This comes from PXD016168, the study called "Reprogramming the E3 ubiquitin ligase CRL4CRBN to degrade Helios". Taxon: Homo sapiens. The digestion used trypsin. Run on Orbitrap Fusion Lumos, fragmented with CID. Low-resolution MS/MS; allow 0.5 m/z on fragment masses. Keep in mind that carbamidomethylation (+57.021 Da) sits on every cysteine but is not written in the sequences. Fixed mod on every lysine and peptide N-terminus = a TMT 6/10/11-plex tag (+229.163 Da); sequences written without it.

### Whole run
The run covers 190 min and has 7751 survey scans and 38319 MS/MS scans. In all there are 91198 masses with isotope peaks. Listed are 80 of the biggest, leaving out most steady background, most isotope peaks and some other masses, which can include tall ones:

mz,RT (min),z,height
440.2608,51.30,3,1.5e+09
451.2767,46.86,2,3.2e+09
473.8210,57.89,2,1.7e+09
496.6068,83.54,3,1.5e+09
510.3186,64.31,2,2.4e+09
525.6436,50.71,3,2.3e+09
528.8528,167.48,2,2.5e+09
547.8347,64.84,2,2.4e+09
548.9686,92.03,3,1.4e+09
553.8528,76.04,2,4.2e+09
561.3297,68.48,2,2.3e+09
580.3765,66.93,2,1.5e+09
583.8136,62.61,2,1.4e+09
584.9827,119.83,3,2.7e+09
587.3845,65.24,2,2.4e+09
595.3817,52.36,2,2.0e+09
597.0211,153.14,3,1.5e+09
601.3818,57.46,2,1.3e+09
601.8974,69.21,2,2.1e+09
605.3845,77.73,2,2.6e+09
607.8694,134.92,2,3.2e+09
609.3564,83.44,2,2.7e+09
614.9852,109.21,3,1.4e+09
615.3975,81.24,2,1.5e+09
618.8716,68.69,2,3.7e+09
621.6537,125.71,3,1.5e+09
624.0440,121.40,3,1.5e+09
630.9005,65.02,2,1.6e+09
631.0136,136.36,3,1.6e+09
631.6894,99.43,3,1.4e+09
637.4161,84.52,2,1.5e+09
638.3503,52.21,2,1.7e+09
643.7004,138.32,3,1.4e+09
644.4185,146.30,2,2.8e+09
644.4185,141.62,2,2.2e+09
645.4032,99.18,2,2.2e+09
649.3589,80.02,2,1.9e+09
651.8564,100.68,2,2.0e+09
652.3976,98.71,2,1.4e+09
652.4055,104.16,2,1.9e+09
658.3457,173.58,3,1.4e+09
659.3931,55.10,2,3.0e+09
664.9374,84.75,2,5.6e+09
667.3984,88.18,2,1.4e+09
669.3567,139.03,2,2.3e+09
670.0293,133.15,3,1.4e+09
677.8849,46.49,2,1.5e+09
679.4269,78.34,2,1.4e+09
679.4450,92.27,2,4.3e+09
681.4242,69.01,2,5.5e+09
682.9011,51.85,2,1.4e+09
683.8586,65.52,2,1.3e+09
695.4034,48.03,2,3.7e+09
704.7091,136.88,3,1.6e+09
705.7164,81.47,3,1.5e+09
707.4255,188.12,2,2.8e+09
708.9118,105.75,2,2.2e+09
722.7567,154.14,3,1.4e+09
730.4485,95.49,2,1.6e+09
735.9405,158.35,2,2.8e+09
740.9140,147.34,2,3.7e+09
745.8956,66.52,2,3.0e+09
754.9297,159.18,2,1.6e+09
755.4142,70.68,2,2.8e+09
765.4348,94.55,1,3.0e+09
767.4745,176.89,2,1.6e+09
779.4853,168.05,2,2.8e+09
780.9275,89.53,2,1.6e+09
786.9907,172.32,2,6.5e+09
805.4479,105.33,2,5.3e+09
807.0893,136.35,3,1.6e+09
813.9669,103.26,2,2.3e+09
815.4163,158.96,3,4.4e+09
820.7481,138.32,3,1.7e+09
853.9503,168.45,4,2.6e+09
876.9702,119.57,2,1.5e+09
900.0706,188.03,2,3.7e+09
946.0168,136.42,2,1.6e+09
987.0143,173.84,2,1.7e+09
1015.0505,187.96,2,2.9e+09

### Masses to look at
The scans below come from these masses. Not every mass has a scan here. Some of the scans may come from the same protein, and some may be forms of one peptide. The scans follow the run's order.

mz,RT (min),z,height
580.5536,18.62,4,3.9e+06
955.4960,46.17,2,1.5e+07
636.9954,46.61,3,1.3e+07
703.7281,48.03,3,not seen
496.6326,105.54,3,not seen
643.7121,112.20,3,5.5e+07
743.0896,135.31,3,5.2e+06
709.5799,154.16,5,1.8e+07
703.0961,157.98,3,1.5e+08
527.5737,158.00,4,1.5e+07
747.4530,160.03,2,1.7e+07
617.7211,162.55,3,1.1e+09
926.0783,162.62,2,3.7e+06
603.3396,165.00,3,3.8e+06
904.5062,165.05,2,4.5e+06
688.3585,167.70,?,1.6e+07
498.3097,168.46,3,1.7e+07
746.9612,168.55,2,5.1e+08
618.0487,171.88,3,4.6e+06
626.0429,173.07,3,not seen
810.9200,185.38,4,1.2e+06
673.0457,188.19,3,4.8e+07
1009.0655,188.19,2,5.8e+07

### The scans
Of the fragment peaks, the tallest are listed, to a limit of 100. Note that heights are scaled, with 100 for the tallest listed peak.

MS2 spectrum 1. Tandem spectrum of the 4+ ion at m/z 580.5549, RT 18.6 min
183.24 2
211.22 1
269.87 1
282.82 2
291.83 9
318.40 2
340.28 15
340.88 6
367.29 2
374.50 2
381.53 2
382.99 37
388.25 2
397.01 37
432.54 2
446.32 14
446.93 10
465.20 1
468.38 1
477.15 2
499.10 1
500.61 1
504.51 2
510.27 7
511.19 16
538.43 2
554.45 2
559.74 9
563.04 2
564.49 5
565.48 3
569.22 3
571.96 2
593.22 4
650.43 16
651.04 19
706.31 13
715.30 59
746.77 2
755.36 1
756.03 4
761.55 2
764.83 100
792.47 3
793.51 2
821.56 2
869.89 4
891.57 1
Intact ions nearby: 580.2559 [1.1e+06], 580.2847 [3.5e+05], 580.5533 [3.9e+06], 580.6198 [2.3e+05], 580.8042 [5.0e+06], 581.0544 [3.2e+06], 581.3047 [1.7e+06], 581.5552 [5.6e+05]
Peptide call: HTNPIVEN(deam)GQTHPCQK
Probability: 0.70
Competing matches: HTNPIVENGQ(deam)THPCQK, 0.25
Positional isomers that this scan does not fully resolve.
Source protein: Transportin-3 (TNPO3, Q9Y5L0)
Annotated peaks for the first candidate: 764.83 (y11^2), 715.30 (y10^2), 397.01 (b5^2), 511.19 (b7^2), 650.43 (y9^2), 340.28 (b4^2), 446.32 (b6^2), 706.31 (y10-NH3^2 or y10-H2O^2), 559.74 (b8-NH3^2 or b8-H2O^2), 291.83 (b3^2), 792.47 (b5), 793.51 (b5 iso1), 367.29 (b1), 554.45 (a3)

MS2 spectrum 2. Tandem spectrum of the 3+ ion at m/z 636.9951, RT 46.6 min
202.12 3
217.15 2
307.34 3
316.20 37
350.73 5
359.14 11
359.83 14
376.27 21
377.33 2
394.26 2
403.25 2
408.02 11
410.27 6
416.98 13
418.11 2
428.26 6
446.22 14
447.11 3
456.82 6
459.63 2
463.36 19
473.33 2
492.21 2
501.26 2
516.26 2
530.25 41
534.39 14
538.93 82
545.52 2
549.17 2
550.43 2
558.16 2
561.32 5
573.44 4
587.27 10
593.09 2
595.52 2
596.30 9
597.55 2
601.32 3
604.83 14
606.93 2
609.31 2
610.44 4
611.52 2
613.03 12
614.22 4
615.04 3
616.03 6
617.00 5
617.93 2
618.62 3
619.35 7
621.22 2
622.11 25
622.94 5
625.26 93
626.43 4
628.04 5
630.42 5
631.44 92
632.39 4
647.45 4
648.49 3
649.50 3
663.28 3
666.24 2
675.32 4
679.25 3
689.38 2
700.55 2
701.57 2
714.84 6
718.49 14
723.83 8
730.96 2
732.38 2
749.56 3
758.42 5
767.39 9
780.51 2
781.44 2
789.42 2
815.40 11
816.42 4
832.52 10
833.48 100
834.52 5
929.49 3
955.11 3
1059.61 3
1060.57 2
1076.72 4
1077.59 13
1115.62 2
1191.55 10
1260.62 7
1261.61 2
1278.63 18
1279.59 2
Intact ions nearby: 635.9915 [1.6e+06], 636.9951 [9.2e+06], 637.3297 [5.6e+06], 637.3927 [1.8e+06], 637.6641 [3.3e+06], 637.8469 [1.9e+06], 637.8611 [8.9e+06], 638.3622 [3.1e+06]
Peptide call: DTDNGTPFNSPASK
Probability: 0.99
Competing matches: n/a
Source protein: Poly(A) polymerase gamma (PAPOLG, Q9BWT3)
Annotated peaks: 833.48 (b6), 631.44 (y4), 538.93 (y8^2), 530.25 (b8-H2O^2), 316.20 (y4^2), 376.27 (y1), 463.36 (y2), 1278.63 (b10), 534.39 (y3), 359.83 (y5^2), 718.49 (y5), 446.22 (b2), 416.98 (y6^2), 1077.59 (b8), 815.40 (b6-H2O), 587.27 (b9-H2O^2), 832.52 (y6), 1191.55 (b9), 596.30 (b9^2), 767.39 (b13^2), 1260.62 (b10-H2O), 428.26 (b2-H2O), 561.32 (b3), 834.52 (b6 iso1), 675.32 (b4), 1076.72 (y8), 632.39 (y4 iso1), 447.11 (b2 iso1), 377.33 (y1 iso1), 1279.59 (b10 iso1), 700.55 (y5-H2O)

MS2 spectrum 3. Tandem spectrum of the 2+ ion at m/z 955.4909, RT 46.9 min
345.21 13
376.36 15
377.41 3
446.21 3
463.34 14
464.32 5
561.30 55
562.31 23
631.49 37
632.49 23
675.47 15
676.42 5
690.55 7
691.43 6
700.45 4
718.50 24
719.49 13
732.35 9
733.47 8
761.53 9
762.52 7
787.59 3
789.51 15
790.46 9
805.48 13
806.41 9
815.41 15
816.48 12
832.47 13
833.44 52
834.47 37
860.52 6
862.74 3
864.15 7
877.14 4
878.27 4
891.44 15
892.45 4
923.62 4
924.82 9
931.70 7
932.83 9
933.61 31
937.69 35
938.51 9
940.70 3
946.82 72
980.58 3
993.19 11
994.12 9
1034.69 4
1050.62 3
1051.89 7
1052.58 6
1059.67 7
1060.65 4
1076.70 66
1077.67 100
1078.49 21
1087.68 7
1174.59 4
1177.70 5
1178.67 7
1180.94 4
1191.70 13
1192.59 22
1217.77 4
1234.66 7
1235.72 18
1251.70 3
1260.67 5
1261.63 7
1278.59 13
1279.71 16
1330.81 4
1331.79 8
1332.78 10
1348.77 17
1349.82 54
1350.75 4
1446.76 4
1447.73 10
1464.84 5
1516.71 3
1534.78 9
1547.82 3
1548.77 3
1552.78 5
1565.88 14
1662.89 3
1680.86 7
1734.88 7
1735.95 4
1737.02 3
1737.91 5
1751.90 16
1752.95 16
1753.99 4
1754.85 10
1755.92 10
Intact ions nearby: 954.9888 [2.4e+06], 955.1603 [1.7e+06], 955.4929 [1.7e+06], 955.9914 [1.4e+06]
Peptide call: DTDNGTPFNSPASK isolated at M+1
Probability: 0.90
Competing matches: DTDN(deam)GTPFNSPASK, 0.10
Deamidation and a 13C precursor both add about 1 Da.
Source protein: Poly(A) polymerase gamma (PAPOLG, Q9BWT3)
Annotated peaks for the first candidate: 1077.67 (b8), 1076.70 (y8), 561.30 (b3), 833.44 (b6), 631.49 (y4), 718.50 (y5), 562.31 (b3 iso1), 1078.49 (b8 iso1), 1348.77 (y11), 815.41 (b6-H2O), 376.36 (y1), 675.47 (b4), 463.34 (y2), 1278.59 (b10), 719.49 (y5 iso1), 805.48 (a6), 345.21 (b1), 1191.70 (b9), 832.47 (y6), 732.35 (b5), 1331.79 (y11-NH3), 1261.63 (b10-NH3), 1234.66 (y10), 1177.70 (y9), 676.42 (b4 iso1), 464.32 (y2 iso1), 1260.67 (b10-H2O), 1217.77 (y10-NH3), 700.45 (y5-H2O), 1174.59 (b9-NH3), 1330.81 (y11-H2O), 1547.82 (y13-NH3), 1548.77 (y13-NH3 iso1), 1516.71 (b13-NH3), 377.41 (y1 iso1)

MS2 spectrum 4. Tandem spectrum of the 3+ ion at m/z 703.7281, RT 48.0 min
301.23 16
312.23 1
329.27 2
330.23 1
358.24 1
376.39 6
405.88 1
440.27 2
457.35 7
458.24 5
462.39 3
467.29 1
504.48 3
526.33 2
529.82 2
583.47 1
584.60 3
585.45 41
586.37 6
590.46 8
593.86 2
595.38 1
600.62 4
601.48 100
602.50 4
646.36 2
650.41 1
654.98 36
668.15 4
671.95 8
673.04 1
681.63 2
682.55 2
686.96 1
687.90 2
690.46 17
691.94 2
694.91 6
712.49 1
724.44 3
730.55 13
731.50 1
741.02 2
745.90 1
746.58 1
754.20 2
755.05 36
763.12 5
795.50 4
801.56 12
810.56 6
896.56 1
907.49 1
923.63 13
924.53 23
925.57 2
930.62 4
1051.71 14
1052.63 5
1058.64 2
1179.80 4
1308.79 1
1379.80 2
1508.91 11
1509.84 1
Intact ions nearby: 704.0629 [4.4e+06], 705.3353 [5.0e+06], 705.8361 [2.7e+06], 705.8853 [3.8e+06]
Peptide call: QVQPQLQQEAEPQK
Probability: 0.99
Competing matches: n/a
Source protein: Cip1-interacting zinc finger protein (CIZ1, Q9ULV3)
Annotated peaks: 601.48 (y3), 585.45 (b3), 654.98 (b9^2), 755.05 (b11^2), 690.46 (b10^2), 301.23 (y3^2), 1051.71 (b7), 923.63 (b6), 730.55 (y4), 801.56 (y5), 1508.91 (b11), 590.46 (b8^2), 457.35 (b2), 810.56 (b5), 586.37 (b3 iso1), 376.39 (y1), 1052.63 (b7 iso1), 763.12 (y11^2), 1179.80 (b8), 602.50 (y3 iso1), 930.62 (y6), 504.48 (y2), 462.39 (b6^2), 529.82 (y7^2), 1058.64 (y7), 681.63 (b10-H2O^2), 1379.80 (b10), 1308.79 (b9), 731.50 (y4 iso1), 1509.84 (b11 iso1)

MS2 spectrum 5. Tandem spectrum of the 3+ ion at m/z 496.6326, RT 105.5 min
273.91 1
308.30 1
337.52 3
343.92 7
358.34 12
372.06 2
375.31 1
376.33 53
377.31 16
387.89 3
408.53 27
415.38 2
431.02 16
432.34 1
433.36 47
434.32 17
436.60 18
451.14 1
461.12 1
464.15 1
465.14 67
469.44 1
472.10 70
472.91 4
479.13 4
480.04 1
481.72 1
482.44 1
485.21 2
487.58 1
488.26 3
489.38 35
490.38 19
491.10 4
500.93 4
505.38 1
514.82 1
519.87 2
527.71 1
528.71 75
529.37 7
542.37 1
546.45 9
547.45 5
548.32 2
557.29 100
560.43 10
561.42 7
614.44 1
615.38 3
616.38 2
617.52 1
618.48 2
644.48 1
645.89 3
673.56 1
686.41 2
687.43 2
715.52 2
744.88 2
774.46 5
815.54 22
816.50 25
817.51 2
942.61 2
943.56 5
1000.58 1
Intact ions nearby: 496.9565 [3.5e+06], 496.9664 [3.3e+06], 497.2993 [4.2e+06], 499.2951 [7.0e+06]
Peptide call: AEALQEALGK
Probability: 0.99
Competing matches: n/a
Source protein: Centrosome-associated protein CEP250 (CEP250, Q9BV73)
Annotated peaks: 557.29 (b9^2), 528.71 (b8^2), 472.10 (b7^2), 376.33 (y1), 433.36 (y2), 436.60 (b6^2), 434.32 (y2 iso1), 377.31 (y1 iso1), 358.34 (y1-H2O), 546.45 (y3), 529.37 (y3-NH3), 942.61 (b7)

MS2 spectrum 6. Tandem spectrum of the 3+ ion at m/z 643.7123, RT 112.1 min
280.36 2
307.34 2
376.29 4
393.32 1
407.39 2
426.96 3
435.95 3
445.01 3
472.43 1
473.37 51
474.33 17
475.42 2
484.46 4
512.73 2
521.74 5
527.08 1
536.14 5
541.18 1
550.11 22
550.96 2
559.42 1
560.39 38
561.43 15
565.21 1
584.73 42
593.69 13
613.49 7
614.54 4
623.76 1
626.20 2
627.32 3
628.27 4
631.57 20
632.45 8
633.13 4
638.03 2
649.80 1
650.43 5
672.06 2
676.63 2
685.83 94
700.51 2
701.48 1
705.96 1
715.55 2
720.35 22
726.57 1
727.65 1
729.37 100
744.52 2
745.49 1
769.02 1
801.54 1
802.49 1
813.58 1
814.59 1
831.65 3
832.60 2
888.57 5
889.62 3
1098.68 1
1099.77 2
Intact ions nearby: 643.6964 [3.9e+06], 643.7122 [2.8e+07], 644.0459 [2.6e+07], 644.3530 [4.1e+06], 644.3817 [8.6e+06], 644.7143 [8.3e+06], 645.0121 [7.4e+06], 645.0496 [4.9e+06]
Peptide call: HYGITSPISLASPK
Probability: 0.99
Competing matches: n/a
Source protein: Poly(A) polymerase gamma (PAPOLG, Q9BWT3)
Annotated peaks: 729.37 (b12^2), 685.83 (b11^2), 473.37 (y2), 560.39 (y3), 550.11 (b8^2), 720.35 (b12-H2O^2 or b12-NH3^2), 631.57 (y4), 474.33 (y2 iso1), 561.43 (y3 iso1), 593.69 (b9^2), 632.45 (y4 iso1), 613.49 (y4-H2O), 888.57 (b6), 484.46 (b7-H2O^2), 376.29 (y1), 445.01 (b6^2), 889.62 (b6 iso1), 831.65 (y6), 672.06 (y11^2), 744.52 (y5), 1098.68 (b8), 745.49 (y5 iso1)

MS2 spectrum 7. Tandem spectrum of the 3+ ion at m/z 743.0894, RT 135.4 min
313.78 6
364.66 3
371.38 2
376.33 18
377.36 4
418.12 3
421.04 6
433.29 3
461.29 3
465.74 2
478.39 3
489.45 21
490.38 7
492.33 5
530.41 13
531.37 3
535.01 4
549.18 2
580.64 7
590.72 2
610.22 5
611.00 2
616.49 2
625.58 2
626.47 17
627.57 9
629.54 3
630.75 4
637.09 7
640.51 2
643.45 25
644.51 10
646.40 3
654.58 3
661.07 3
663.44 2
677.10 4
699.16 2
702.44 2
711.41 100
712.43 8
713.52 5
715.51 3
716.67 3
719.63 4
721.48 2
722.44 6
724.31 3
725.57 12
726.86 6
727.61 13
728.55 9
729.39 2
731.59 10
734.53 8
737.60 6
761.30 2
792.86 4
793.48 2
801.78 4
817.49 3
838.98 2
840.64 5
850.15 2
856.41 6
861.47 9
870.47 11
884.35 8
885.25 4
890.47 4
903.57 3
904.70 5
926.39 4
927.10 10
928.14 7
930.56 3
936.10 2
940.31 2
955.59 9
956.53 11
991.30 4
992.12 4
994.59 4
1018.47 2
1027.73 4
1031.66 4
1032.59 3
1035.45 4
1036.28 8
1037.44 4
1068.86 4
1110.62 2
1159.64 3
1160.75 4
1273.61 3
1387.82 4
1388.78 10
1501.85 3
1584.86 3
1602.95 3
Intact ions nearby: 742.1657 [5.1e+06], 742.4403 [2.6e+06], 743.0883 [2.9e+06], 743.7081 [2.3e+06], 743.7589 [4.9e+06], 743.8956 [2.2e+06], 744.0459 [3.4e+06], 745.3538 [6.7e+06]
Peptide call: TQAIVCQ(deam)QLDLTHLK
Probability: 0.80
Competing matches: TQAIVCQQ(deam)LDLTHLK, 0.15
Positional isomers that this scan does not fully resolve.
Source protein: ATP-binding cassette sub-family E member 1 (ABCE1, P61221)
Annotated peaks for the first candidate: 643.45 (b4), 489.45 (y2), 376.33 (y1), 626.47 (y3), 530.41 (b3), 727.61 (y4), 725.57 (b5-NH3), 644.51 (b4 iso1), 627.57 (y3 iso1), 955.59 (y6), 734.53 (y10-H2O^2), 490.38 (y2 iso1), 840.64 (y5), 1031.66 (b7), 535.01 (y7^2), 377.36 (y1 iso1), 1387.82 (b10), 1032.59 (b7 iso1), 1159.64 (b8), 531.37 (b3 iso1), 663.44 (y9^2)

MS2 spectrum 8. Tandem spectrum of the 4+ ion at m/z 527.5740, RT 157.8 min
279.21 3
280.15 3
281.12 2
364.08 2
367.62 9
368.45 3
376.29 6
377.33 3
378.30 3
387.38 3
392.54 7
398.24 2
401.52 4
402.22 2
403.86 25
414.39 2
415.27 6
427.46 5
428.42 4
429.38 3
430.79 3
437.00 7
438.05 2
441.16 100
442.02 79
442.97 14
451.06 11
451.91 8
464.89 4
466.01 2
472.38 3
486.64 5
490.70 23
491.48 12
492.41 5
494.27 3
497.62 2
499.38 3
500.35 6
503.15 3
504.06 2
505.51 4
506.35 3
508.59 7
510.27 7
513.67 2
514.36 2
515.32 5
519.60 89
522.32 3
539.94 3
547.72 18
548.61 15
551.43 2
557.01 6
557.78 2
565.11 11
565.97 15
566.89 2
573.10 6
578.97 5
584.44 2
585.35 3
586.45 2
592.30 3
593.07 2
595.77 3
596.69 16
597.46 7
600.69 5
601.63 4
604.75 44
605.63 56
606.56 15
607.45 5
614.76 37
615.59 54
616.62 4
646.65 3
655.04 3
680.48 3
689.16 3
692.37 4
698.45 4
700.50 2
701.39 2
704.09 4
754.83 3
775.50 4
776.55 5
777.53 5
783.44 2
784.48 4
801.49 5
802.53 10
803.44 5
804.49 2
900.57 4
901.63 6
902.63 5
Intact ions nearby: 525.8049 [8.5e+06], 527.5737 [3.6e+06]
Peptide call: ELLDTVNNVFKK
Probability: 0.99
Competing matches: n/a
Source protein: Programmed cell death protein 10 (PDCD10, Q9BUL8)
Annotated peaks: 605.63 (b9-H2O^2), 604.75 (y6^2), 614.76 (b9^2), 490.70 (y4^2), 547.72 (y5^2), 451.06 (b6^2), 565.11 (b8^2), 367.62 (y2^2), 376.29 (y1), 801.49 (b5), 900.57 (b6), 472.38 (b2), 585.35 (b3)

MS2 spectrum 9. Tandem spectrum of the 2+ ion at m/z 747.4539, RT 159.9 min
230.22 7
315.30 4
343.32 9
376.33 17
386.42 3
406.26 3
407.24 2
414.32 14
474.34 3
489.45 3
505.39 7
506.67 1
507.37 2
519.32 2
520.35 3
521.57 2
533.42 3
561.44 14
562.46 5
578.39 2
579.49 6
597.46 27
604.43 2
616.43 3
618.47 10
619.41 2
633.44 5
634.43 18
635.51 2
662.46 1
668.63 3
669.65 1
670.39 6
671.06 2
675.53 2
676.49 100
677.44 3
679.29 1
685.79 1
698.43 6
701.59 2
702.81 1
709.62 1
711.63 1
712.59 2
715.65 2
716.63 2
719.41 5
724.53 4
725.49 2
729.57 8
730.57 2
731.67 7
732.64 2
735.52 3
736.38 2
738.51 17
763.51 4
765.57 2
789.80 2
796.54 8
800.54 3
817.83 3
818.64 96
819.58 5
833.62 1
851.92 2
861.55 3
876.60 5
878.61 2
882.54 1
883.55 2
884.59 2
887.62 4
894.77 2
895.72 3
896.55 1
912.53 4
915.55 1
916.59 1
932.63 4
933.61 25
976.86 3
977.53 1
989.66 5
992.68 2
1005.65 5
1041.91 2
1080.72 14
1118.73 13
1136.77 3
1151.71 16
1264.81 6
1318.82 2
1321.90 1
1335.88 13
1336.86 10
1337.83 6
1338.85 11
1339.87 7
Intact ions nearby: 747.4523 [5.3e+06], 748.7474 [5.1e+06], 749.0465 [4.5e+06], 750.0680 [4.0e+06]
Peptide call: LAFN(deam)SLLEK
Probability: 0.99
Competing matches: n/a
Source protein: Pre-mRNA-processing factor 40 homolog A (PRPF40A, O75400)
Annotated peaks: 676.49 (b4), 818.64 (y5), 933.61 (y6), 376.33 (y1), 738.51 (precursor-H2O^2), 1151.71 (y8), 561.44 (b3), 414.32 (b2), 1080.72 (y7), 1118.73 (b8), 618.47 (y3), 343.32 (b1), 505.39 (y2), 731.67 (y4), 876.60 (b6), 819.58 (y5 iso1), 562.46 (b3 iso1), 989.66 (b7), 315.30 (a1), 763.51 (b5), 533.42 (a3), 677.44 (b4 iso1), 735.52 (a5), 800.54 (y5-H2O), 386.42 (a2), 732.64 (y4 iso1), 619.41 (y3 iso1)

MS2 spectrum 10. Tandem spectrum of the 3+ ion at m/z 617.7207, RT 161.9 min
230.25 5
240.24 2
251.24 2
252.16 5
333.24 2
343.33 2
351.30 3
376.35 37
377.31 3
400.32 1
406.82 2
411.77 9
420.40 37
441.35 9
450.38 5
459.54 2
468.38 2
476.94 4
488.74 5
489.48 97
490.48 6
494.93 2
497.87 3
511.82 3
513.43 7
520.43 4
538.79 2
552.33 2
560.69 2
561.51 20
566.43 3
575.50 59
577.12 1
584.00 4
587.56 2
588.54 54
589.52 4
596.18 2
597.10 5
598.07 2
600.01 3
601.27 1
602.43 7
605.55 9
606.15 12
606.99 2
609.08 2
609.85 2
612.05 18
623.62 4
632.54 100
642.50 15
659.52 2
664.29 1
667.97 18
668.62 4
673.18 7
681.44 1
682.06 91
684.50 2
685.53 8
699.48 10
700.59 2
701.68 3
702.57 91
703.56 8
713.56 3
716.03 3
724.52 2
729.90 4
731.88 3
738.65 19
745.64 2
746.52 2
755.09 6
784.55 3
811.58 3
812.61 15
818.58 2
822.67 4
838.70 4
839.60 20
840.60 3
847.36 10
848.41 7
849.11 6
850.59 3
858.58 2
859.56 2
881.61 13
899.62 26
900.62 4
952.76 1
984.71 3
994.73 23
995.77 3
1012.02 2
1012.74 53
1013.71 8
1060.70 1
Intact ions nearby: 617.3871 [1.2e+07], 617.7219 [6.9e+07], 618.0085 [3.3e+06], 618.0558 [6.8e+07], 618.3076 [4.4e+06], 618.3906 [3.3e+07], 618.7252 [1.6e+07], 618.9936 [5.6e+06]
Peptide call: LGIEGLSLHNVLK
Probability: 0.99
Competing matches: n/a
Source protein: UDP-glucose:glycoprotein glucosyltransferase 1 (UGGT1, Q9NYU2)
Annotated peaks: 632.54 (b10^2), 489.48 (y2), 702.57 (y4), 682.06 (b11^2), 575.50 (b9^2), 588.54 (y3), 1012.74 (b8), 376.35 (y1), 420.40 (y5^2), 899.62 (b7), 994.73 (b8-H2O), 839.60 (y5), 738.65 (b12^2), 612.05 (precursor-H2O^3), 812.61 (b6), 642.50 (b4), 881.61 (b7-H2O), 699.48 (b5), 441.35 (b7-H2O^2 or y10-H2O^3), 605.55 (y9^2), 685.53 (y4-NH3), 703.56 (y4 iso1), 1013.71 (b8 iso1), 513.43 (b3), 755.09 (y12^2), 490.48 (y2 iso1), 450.38 (b7^2), 520.43 (y7^2), 589.52 (y3 iso1), 476.94 (y6^2), 900.62 (b7 iso1), 840.60 (y5 iso1), 377.31 (y1 iso1), 995.77 (b8-H2O iso1), 343.33 (b1), 700.59 (b5 iso1)

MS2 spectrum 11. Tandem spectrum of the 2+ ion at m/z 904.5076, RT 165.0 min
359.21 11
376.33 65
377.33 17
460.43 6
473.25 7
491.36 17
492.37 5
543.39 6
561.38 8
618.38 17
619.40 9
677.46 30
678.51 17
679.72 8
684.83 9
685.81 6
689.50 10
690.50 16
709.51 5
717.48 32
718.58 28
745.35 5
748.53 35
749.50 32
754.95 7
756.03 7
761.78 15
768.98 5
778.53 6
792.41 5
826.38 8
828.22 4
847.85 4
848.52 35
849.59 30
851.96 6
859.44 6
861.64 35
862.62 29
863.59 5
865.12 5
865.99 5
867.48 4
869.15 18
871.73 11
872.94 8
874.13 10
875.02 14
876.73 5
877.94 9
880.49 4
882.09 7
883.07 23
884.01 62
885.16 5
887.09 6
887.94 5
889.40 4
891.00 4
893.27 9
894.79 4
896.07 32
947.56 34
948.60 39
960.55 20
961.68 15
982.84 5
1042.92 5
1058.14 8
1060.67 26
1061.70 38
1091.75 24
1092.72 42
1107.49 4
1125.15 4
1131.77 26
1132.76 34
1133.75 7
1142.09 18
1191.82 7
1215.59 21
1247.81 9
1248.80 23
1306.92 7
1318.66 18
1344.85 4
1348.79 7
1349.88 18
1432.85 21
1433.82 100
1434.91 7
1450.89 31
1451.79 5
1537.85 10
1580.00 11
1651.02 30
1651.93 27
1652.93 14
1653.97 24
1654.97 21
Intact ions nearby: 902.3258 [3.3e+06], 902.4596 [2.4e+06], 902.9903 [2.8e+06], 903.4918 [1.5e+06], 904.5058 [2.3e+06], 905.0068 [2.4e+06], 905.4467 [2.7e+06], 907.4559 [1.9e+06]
Peptide call: ETTGVMVLAWDK
Probability: 0.99
Competing matches: n/a
Source protein: Pseudouridylate synthase RPUSD4, mitochondrial (RPUSD4, Q96CM3)
Annotated peaks: 376.33 (y1), 748.53 (y4), 848.52 (b6), 861.64 (y5), 947.56 (b7), 717.48 (b5), 677.46 (y3), 1131.77 (b9), 1060.67 (b8), 1091.75 (y7), 1432.85 (b11), 960.55 (y6), 618.38 (b4), 377.33 (y1 iso1), 491.36 (y2), 678.51 (y3 iso1), 961.68 (y6 iso1), 359.21 (b1), 689.50 (a5), 619.40 (b4 iso1), 1247.81 (y9), 561.38 (b3), 1348.79 (y10), 543.39 (b3-H2O), 460.43 (b2), 492.37 (y2 iso1)

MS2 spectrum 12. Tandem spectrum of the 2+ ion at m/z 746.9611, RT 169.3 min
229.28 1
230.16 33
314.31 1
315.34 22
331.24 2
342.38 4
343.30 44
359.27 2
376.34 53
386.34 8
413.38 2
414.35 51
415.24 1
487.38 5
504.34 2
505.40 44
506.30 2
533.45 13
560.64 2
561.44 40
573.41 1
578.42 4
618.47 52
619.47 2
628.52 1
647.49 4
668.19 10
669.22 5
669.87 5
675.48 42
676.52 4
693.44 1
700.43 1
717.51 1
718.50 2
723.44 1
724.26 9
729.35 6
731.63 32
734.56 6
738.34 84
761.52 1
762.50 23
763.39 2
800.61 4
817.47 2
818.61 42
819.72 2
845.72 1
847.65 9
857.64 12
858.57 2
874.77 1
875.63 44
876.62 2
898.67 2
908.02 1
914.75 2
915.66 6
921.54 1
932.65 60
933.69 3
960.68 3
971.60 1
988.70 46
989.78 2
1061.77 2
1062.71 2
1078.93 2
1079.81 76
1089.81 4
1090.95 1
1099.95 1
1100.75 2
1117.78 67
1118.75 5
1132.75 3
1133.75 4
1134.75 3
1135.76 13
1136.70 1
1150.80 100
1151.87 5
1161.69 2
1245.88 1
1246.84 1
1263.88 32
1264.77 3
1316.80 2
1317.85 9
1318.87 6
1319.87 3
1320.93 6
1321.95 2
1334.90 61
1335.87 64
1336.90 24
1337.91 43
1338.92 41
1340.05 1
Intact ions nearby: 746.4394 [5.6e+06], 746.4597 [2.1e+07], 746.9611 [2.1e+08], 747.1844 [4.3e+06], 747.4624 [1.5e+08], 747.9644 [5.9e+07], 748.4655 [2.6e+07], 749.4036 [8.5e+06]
Compared with scan 9, this peptide measures about 0.99 Da lighter. The peaks in common include that scan's b1, b2, b3, y1, y2, y3, y4 and y5.
Peptide call: LAFNSLLEK
Probability: 0.99
Competing matches: n/a
Source protein: Pre-mRNA-processing factor 40 homolog A (PRPF40A, O75400)
Annotated peaks: 1150.80 (y8), 738.34 (precursor-H2O^2), 1079.81 (y7), 1117.78 (b8), 932.65 (y6), 376.34 (y1), 618.47 (y3), 414.35 (b2), 988.70 (b7), 343.30 (b1), 505.40 (y2), 875.63 (b6), 818.61 (y5), 675.48 (b4), 561.44 (b3), 731.63 (y4), 762.50 (b5), 315.34 (a1), 533.45 (a3), 857.64 (b6-H2O), 847.65 (a6), 386.34 (a2), 915.66 (y6-NH3), 734.56 (a5), 1118.75 (b8 iso1), 1151.87 (y8 iso1), 487.38 (y2-H2O), 647.49 (a4), 800.61 (y5-H2O), 1089.81 (a8), 676.52 (b4 iso1), 1133.75 (y8-NH3), 960.68 (a7), 933.69 (y6 iso1), 1132.75 (y8-H2O), 1134.75 (y8-NH3 iso1), 876.62 (b6 iso1), 619.47 (y3 iso1), 1100.75 (b8-NH3), 989.78 (b7 iso1), 763.39 (b5 iso1), 819.72 (y5 iso1), 506.30 (y2 iso1), 415.24 (b2 iso1)

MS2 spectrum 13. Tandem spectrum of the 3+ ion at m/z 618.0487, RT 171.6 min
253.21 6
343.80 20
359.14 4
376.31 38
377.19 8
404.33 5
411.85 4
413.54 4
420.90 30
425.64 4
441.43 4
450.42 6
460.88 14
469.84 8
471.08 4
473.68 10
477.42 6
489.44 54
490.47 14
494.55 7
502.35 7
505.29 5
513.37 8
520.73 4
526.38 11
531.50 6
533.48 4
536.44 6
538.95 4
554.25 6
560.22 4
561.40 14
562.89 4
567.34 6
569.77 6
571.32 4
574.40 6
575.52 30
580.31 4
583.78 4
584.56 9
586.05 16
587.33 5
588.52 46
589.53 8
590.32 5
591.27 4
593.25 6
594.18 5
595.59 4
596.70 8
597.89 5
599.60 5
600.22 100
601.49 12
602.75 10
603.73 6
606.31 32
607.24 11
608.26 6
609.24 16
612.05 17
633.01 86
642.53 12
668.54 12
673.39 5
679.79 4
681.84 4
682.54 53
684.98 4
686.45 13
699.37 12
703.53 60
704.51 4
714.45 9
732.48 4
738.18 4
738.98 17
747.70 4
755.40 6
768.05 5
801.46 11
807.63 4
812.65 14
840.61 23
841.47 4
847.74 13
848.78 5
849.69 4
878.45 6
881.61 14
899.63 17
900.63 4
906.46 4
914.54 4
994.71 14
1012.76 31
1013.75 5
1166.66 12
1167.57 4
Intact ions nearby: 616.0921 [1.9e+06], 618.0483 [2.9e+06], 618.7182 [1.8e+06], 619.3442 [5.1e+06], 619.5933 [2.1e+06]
Against scan 10, this peptide measures about 0.98 Da heavier. Shared peaks include that scan's b10^2, b11^2, b12^2, y1, y2, y3, y5^2 and y6^2.
Peptide call: LGIEGLSLHN(deam)VLK
Probability: 0.99
Competing matches: n/a
Source protein: UDP-glucose:glycoprotein glucosyltransferase 1 (UGGT1, Q9NYU2)
Annotated peaks: 633.01 (b10^2), 703.53 (y4), 489.44 (y2), 682.54 (b11^2), 588.52 (y3), 376.31 (y1), 606.31 (y9^2), 1012.76 (b8), 575.52 (b9^2), 420.90 (y5^2), 840.61 (y5), 738.98 (b12^2), 899.63 (b7), 490.47 (y2 iso1), 994.71 (b8-H2O), 812.65 (b6), 881.61 (b7-H2O), 686.45 (y4-NH3), 699.37 (b5), 642.53 (b4), 377.19 (y1 iso1), 513.37 (b3), 589.53 (y3 iso1), 477.42 (y6^2), 1013.75 (b8 iso1), 704.51 (y4 iso1), 841.47 (y5 iso1), 900.63 (b7 iso1)

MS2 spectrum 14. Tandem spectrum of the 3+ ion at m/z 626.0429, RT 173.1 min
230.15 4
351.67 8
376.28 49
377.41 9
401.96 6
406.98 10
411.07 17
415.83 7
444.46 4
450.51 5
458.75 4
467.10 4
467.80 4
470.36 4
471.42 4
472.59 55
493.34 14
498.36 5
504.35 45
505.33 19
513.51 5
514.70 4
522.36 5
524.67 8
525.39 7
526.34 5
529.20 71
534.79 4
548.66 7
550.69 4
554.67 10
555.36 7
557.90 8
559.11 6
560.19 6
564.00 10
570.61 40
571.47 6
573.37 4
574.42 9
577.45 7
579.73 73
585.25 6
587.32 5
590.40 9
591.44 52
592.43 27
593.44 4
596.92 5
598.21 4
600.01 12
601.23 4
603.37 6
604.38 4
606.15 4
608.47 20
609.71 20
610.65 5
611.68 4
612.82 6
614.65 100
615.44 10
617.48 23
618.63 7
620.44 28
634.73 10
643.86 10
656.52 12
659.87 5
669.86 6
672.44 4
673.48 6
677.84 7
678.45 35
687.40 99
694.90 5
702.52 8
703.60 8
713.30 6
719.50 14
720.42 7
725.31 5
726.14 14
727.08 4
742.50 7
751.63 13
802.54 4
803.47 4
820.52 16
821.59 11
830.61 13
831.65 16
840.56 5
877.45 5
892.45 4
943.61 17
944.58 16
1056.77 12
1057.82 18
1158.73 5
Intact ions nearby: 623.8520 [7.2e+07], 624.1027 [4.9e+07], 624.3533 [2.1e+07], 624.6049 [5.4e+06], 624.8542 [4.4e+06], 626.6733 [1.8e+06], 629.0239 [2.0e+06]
Peptide call: VTELSALLTQSQK
Probability: 0.99
Competing matches: n/a
Source protein: Centrosome-associated protein CEP250 (CEP250, Q9BV73)
Annotated peaks: 687.40 (b11^2), 579.73 (b9^2), 529.20 (b8^2), 472.59 (b7^2), 591.44 (y3), 376.28 (y1), 504.35 (y2), 570.61 (b9-H2O^2), 620.44 (precursor-H2O^3), 592.43 (y3 iso1), 505.33 (y2 iso1), 411.07 (y5^2), 943.61 (b7), 820.52 (y5), 719.50 (y4), 830.61 (b6), 1056.77 (b8), 821.59 (y5 iso1), 406.98 (b6-H2O^2), 643.86 (b10^2), 377.41 (y1 iso1), 574.42 (y3-NH3), 720.42 (y4 iso1), 803.47 (y5-NH3), 672.44 (b4), 573.37 (y3-H2O)

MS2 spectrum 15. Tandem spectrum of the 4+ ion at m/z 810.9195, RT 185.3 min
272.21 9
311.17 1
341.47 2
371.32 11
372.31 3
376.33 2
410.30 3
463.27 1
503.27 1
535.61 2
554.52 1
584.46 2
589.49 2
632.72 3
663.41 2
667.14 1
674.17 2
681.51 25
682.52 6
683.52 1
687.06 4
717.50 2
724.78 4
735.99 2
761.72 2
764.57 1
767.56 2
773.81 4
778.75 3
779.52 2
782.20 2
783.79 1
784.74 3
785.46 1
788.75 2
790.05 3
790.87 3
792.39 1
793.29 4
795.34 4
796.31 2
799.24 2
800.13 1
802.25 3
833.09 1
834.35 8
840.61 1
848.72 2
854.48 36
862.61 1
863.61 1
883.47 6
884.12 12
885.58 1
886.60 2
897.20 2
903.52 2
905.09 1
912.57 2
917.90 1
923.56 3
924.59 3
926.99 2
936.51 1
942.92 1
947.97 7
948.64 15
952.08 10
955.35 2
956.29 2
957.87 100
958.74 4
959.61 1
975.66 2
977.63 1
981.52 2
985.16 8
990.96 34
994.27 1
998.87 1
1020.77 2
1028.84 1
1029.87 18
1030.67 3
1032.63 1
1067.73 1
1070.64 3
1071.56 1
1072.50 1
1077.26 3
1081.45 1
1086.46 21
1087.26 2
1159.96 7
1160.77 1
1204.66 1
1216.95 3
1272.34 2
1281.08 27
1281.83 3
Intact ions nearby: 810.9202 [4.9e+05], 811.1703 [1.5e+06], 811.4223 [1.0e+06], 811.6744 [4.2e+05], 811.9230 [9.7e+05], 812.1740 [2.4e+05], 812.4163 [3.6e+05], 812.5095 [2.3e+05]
Peptide call: AVYLGELPHDQDVVEYIM(ox)NQPNVVPR
Probability: 0.99
Competing matches: n/a
Source protein: UDP-glucose:glycoprotein glucosyltransferase 1 (UGGT1, Q9NYU2)
Annotated peaks: 957.87 (b7-H2O or b23^3), 1281.08 (b20^2), 681.51 (y6), 1086.46 (b17^2), 1029.87 (b16^2), 371.32 (y3), 272.21 (y2), 834.35 (b13^2), 682.52 (y6 iso1), 883.47 (b14^2), 923.56 (y8), 1216.95 (b19^2), 1070.64 (y9), 1071.56 (y9 iso1)

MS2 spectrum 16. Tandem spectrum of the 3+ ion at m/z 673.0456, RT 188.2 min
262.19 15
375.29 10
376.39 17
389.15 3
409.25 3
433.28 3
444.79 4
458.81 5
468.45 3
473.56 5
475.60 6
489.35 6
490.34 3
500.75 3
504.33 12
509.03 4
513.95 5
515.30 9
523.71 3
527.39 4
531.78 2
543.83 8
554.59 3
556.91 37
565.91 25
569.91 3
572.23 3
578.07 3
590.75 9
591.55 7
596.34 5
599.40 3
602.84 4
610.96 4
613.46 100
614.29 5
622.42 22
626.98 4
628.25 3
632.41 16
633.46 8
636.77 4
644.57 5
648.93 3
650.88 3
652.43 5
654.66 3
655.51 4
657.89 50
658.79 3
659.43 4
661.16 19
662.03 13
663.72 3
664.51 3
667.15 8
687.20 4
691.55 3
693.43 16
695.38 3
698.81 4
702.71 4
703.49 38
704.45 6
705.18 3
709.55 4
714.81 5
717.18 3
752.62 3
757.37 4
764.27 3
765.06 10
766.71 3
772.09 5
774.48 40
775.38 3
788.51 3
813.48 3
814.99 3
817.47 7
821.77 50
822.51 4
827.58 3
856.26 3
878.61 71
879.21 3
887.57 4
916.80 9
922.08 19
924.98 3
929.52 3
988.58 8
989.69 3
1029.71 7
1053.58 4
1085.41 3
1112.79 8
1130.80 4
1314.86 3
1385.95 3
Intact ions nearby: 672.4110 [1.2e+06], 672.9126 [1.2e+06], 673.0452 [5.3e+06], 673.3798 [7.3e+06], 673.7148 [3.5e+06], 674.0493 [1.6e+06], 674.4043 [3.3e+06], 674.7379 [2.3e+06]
Peptide call: MDILDVLTLAAQELSR
Probability: 0.99
Competing matches: n/a
Source protein: Telomere length regulation protein TEL2 homolog (TELO2, Q9Y4R8)
Annotated peaks: 613.46 (b9-H2O^2), 878.61 (b14^2), 821.77 (b13^2), 657.89 (b10^2), 774.48 (y7), 703.49 (y6), 556.91 (b8-H2O^2), 565.91 (b8^2), 622.42 (b9^2), 922.08 (b15^2), 632.41 (y5), 693.43 (b11^2), 262.19 (y2), 504.33 (y4), 375.29 (y3), 515.30 (b7^2), 988.58 (y9), 633.46 (y5 iso1), 817.47 (b5), 1029.71 (b7), 704.45 (y6 iso1), 887.57 (y8), 1130.80 (b8), 775.38 (y7 iso1), 1314.86 (b10), 1385.95 (b11), 989.69 (y9 iso1)

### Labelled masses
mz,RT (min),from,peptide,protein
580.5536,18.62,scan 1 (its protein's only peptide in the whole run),HTNPIVEN(deam)GQTHPCQK (site uncertain),TNPO3 (rests on one peptide)
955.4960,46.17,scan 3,DTDNGTPFNSPASK isolated at M+1,PAPOLG
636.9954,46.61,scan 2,DTDNGTPFNSPASK,PAPOLG
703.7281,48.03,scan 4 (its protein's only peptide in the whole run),QVQPQLQQEAEPQK,CIZ1 (rests on one peptide)
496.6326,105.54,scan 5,AEALQEALGK,CEP250
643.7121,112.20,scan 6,HYGITSPISLASPK,PAPOLG
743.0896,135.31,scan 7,TQAIVCQ(deam)QLDLTHLK (site uncertain),ABCE1
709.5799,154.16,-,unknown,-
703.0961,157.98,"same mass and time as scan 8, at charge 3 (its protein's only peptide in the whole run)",ELLDTVNNVFKK,PDCD10 (rests on one peptide)
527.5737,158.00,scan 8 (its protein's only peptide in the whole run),ELLDTVNNVFKK,PDCD10 (rests on one peptide)
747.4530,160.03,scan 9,LAFN(deam)SLLEK,PRPF40A
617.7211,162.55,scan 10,LGIEGLSLHNVLK,UGGT1
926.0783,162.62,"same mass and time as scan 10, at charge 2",LGIEGLSLHNVLK,UGGT1
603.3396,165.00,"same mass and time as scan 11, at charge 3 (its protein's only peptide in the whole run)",ETTGVMVLAWDK,RPUSD4 (rests on one peptide)
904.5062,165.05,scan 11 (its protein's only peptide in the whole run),ETTGVMVLAWDK,RPUSD4 (rests on one peptide)
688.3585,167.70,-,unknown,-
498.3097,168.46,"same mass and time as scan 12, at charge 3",LAFNSLLEK,PRPF40A
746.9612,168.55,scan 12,LAFNSLLEK,PRPF40A
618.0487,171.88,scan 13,LGIEGLSLHN(deam)VLK,UGGT1
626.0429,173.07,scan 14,VTELSALLTQSQK,CEP250
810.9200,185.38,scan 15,AVYLGELPHDQDVVEYIM(ox)NQPNVVPR,UGGT1
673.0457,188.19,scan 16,MDILDVLTLAAQELSR,TELO2
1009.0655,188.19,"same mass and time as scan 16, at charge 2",MDILDVLTLAAQELSR,TELO2

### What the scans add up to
- Scans 2, 3 and 6: 2 peptides of Poly(A) polymerase gamma (PAPOLG, Q9BWT3). These scans cover residues 18-31 and 536-549 of its 736 residues.
- Scans 5 and 14: 2 peptides of Centrosome-associated protein CEP250 (CEP250, Q9BV73). These scans cover residues 285-297 and 1963-1972 of its 2442 residues.
- Scans 10, 13 and 15: 2 peptides of UDP-glucose:glycoprotein glucosyltransferase 1 (UGGT1, Q9NYU2). These scans cover residues 427-439 and 669-694 of its 1555 residues.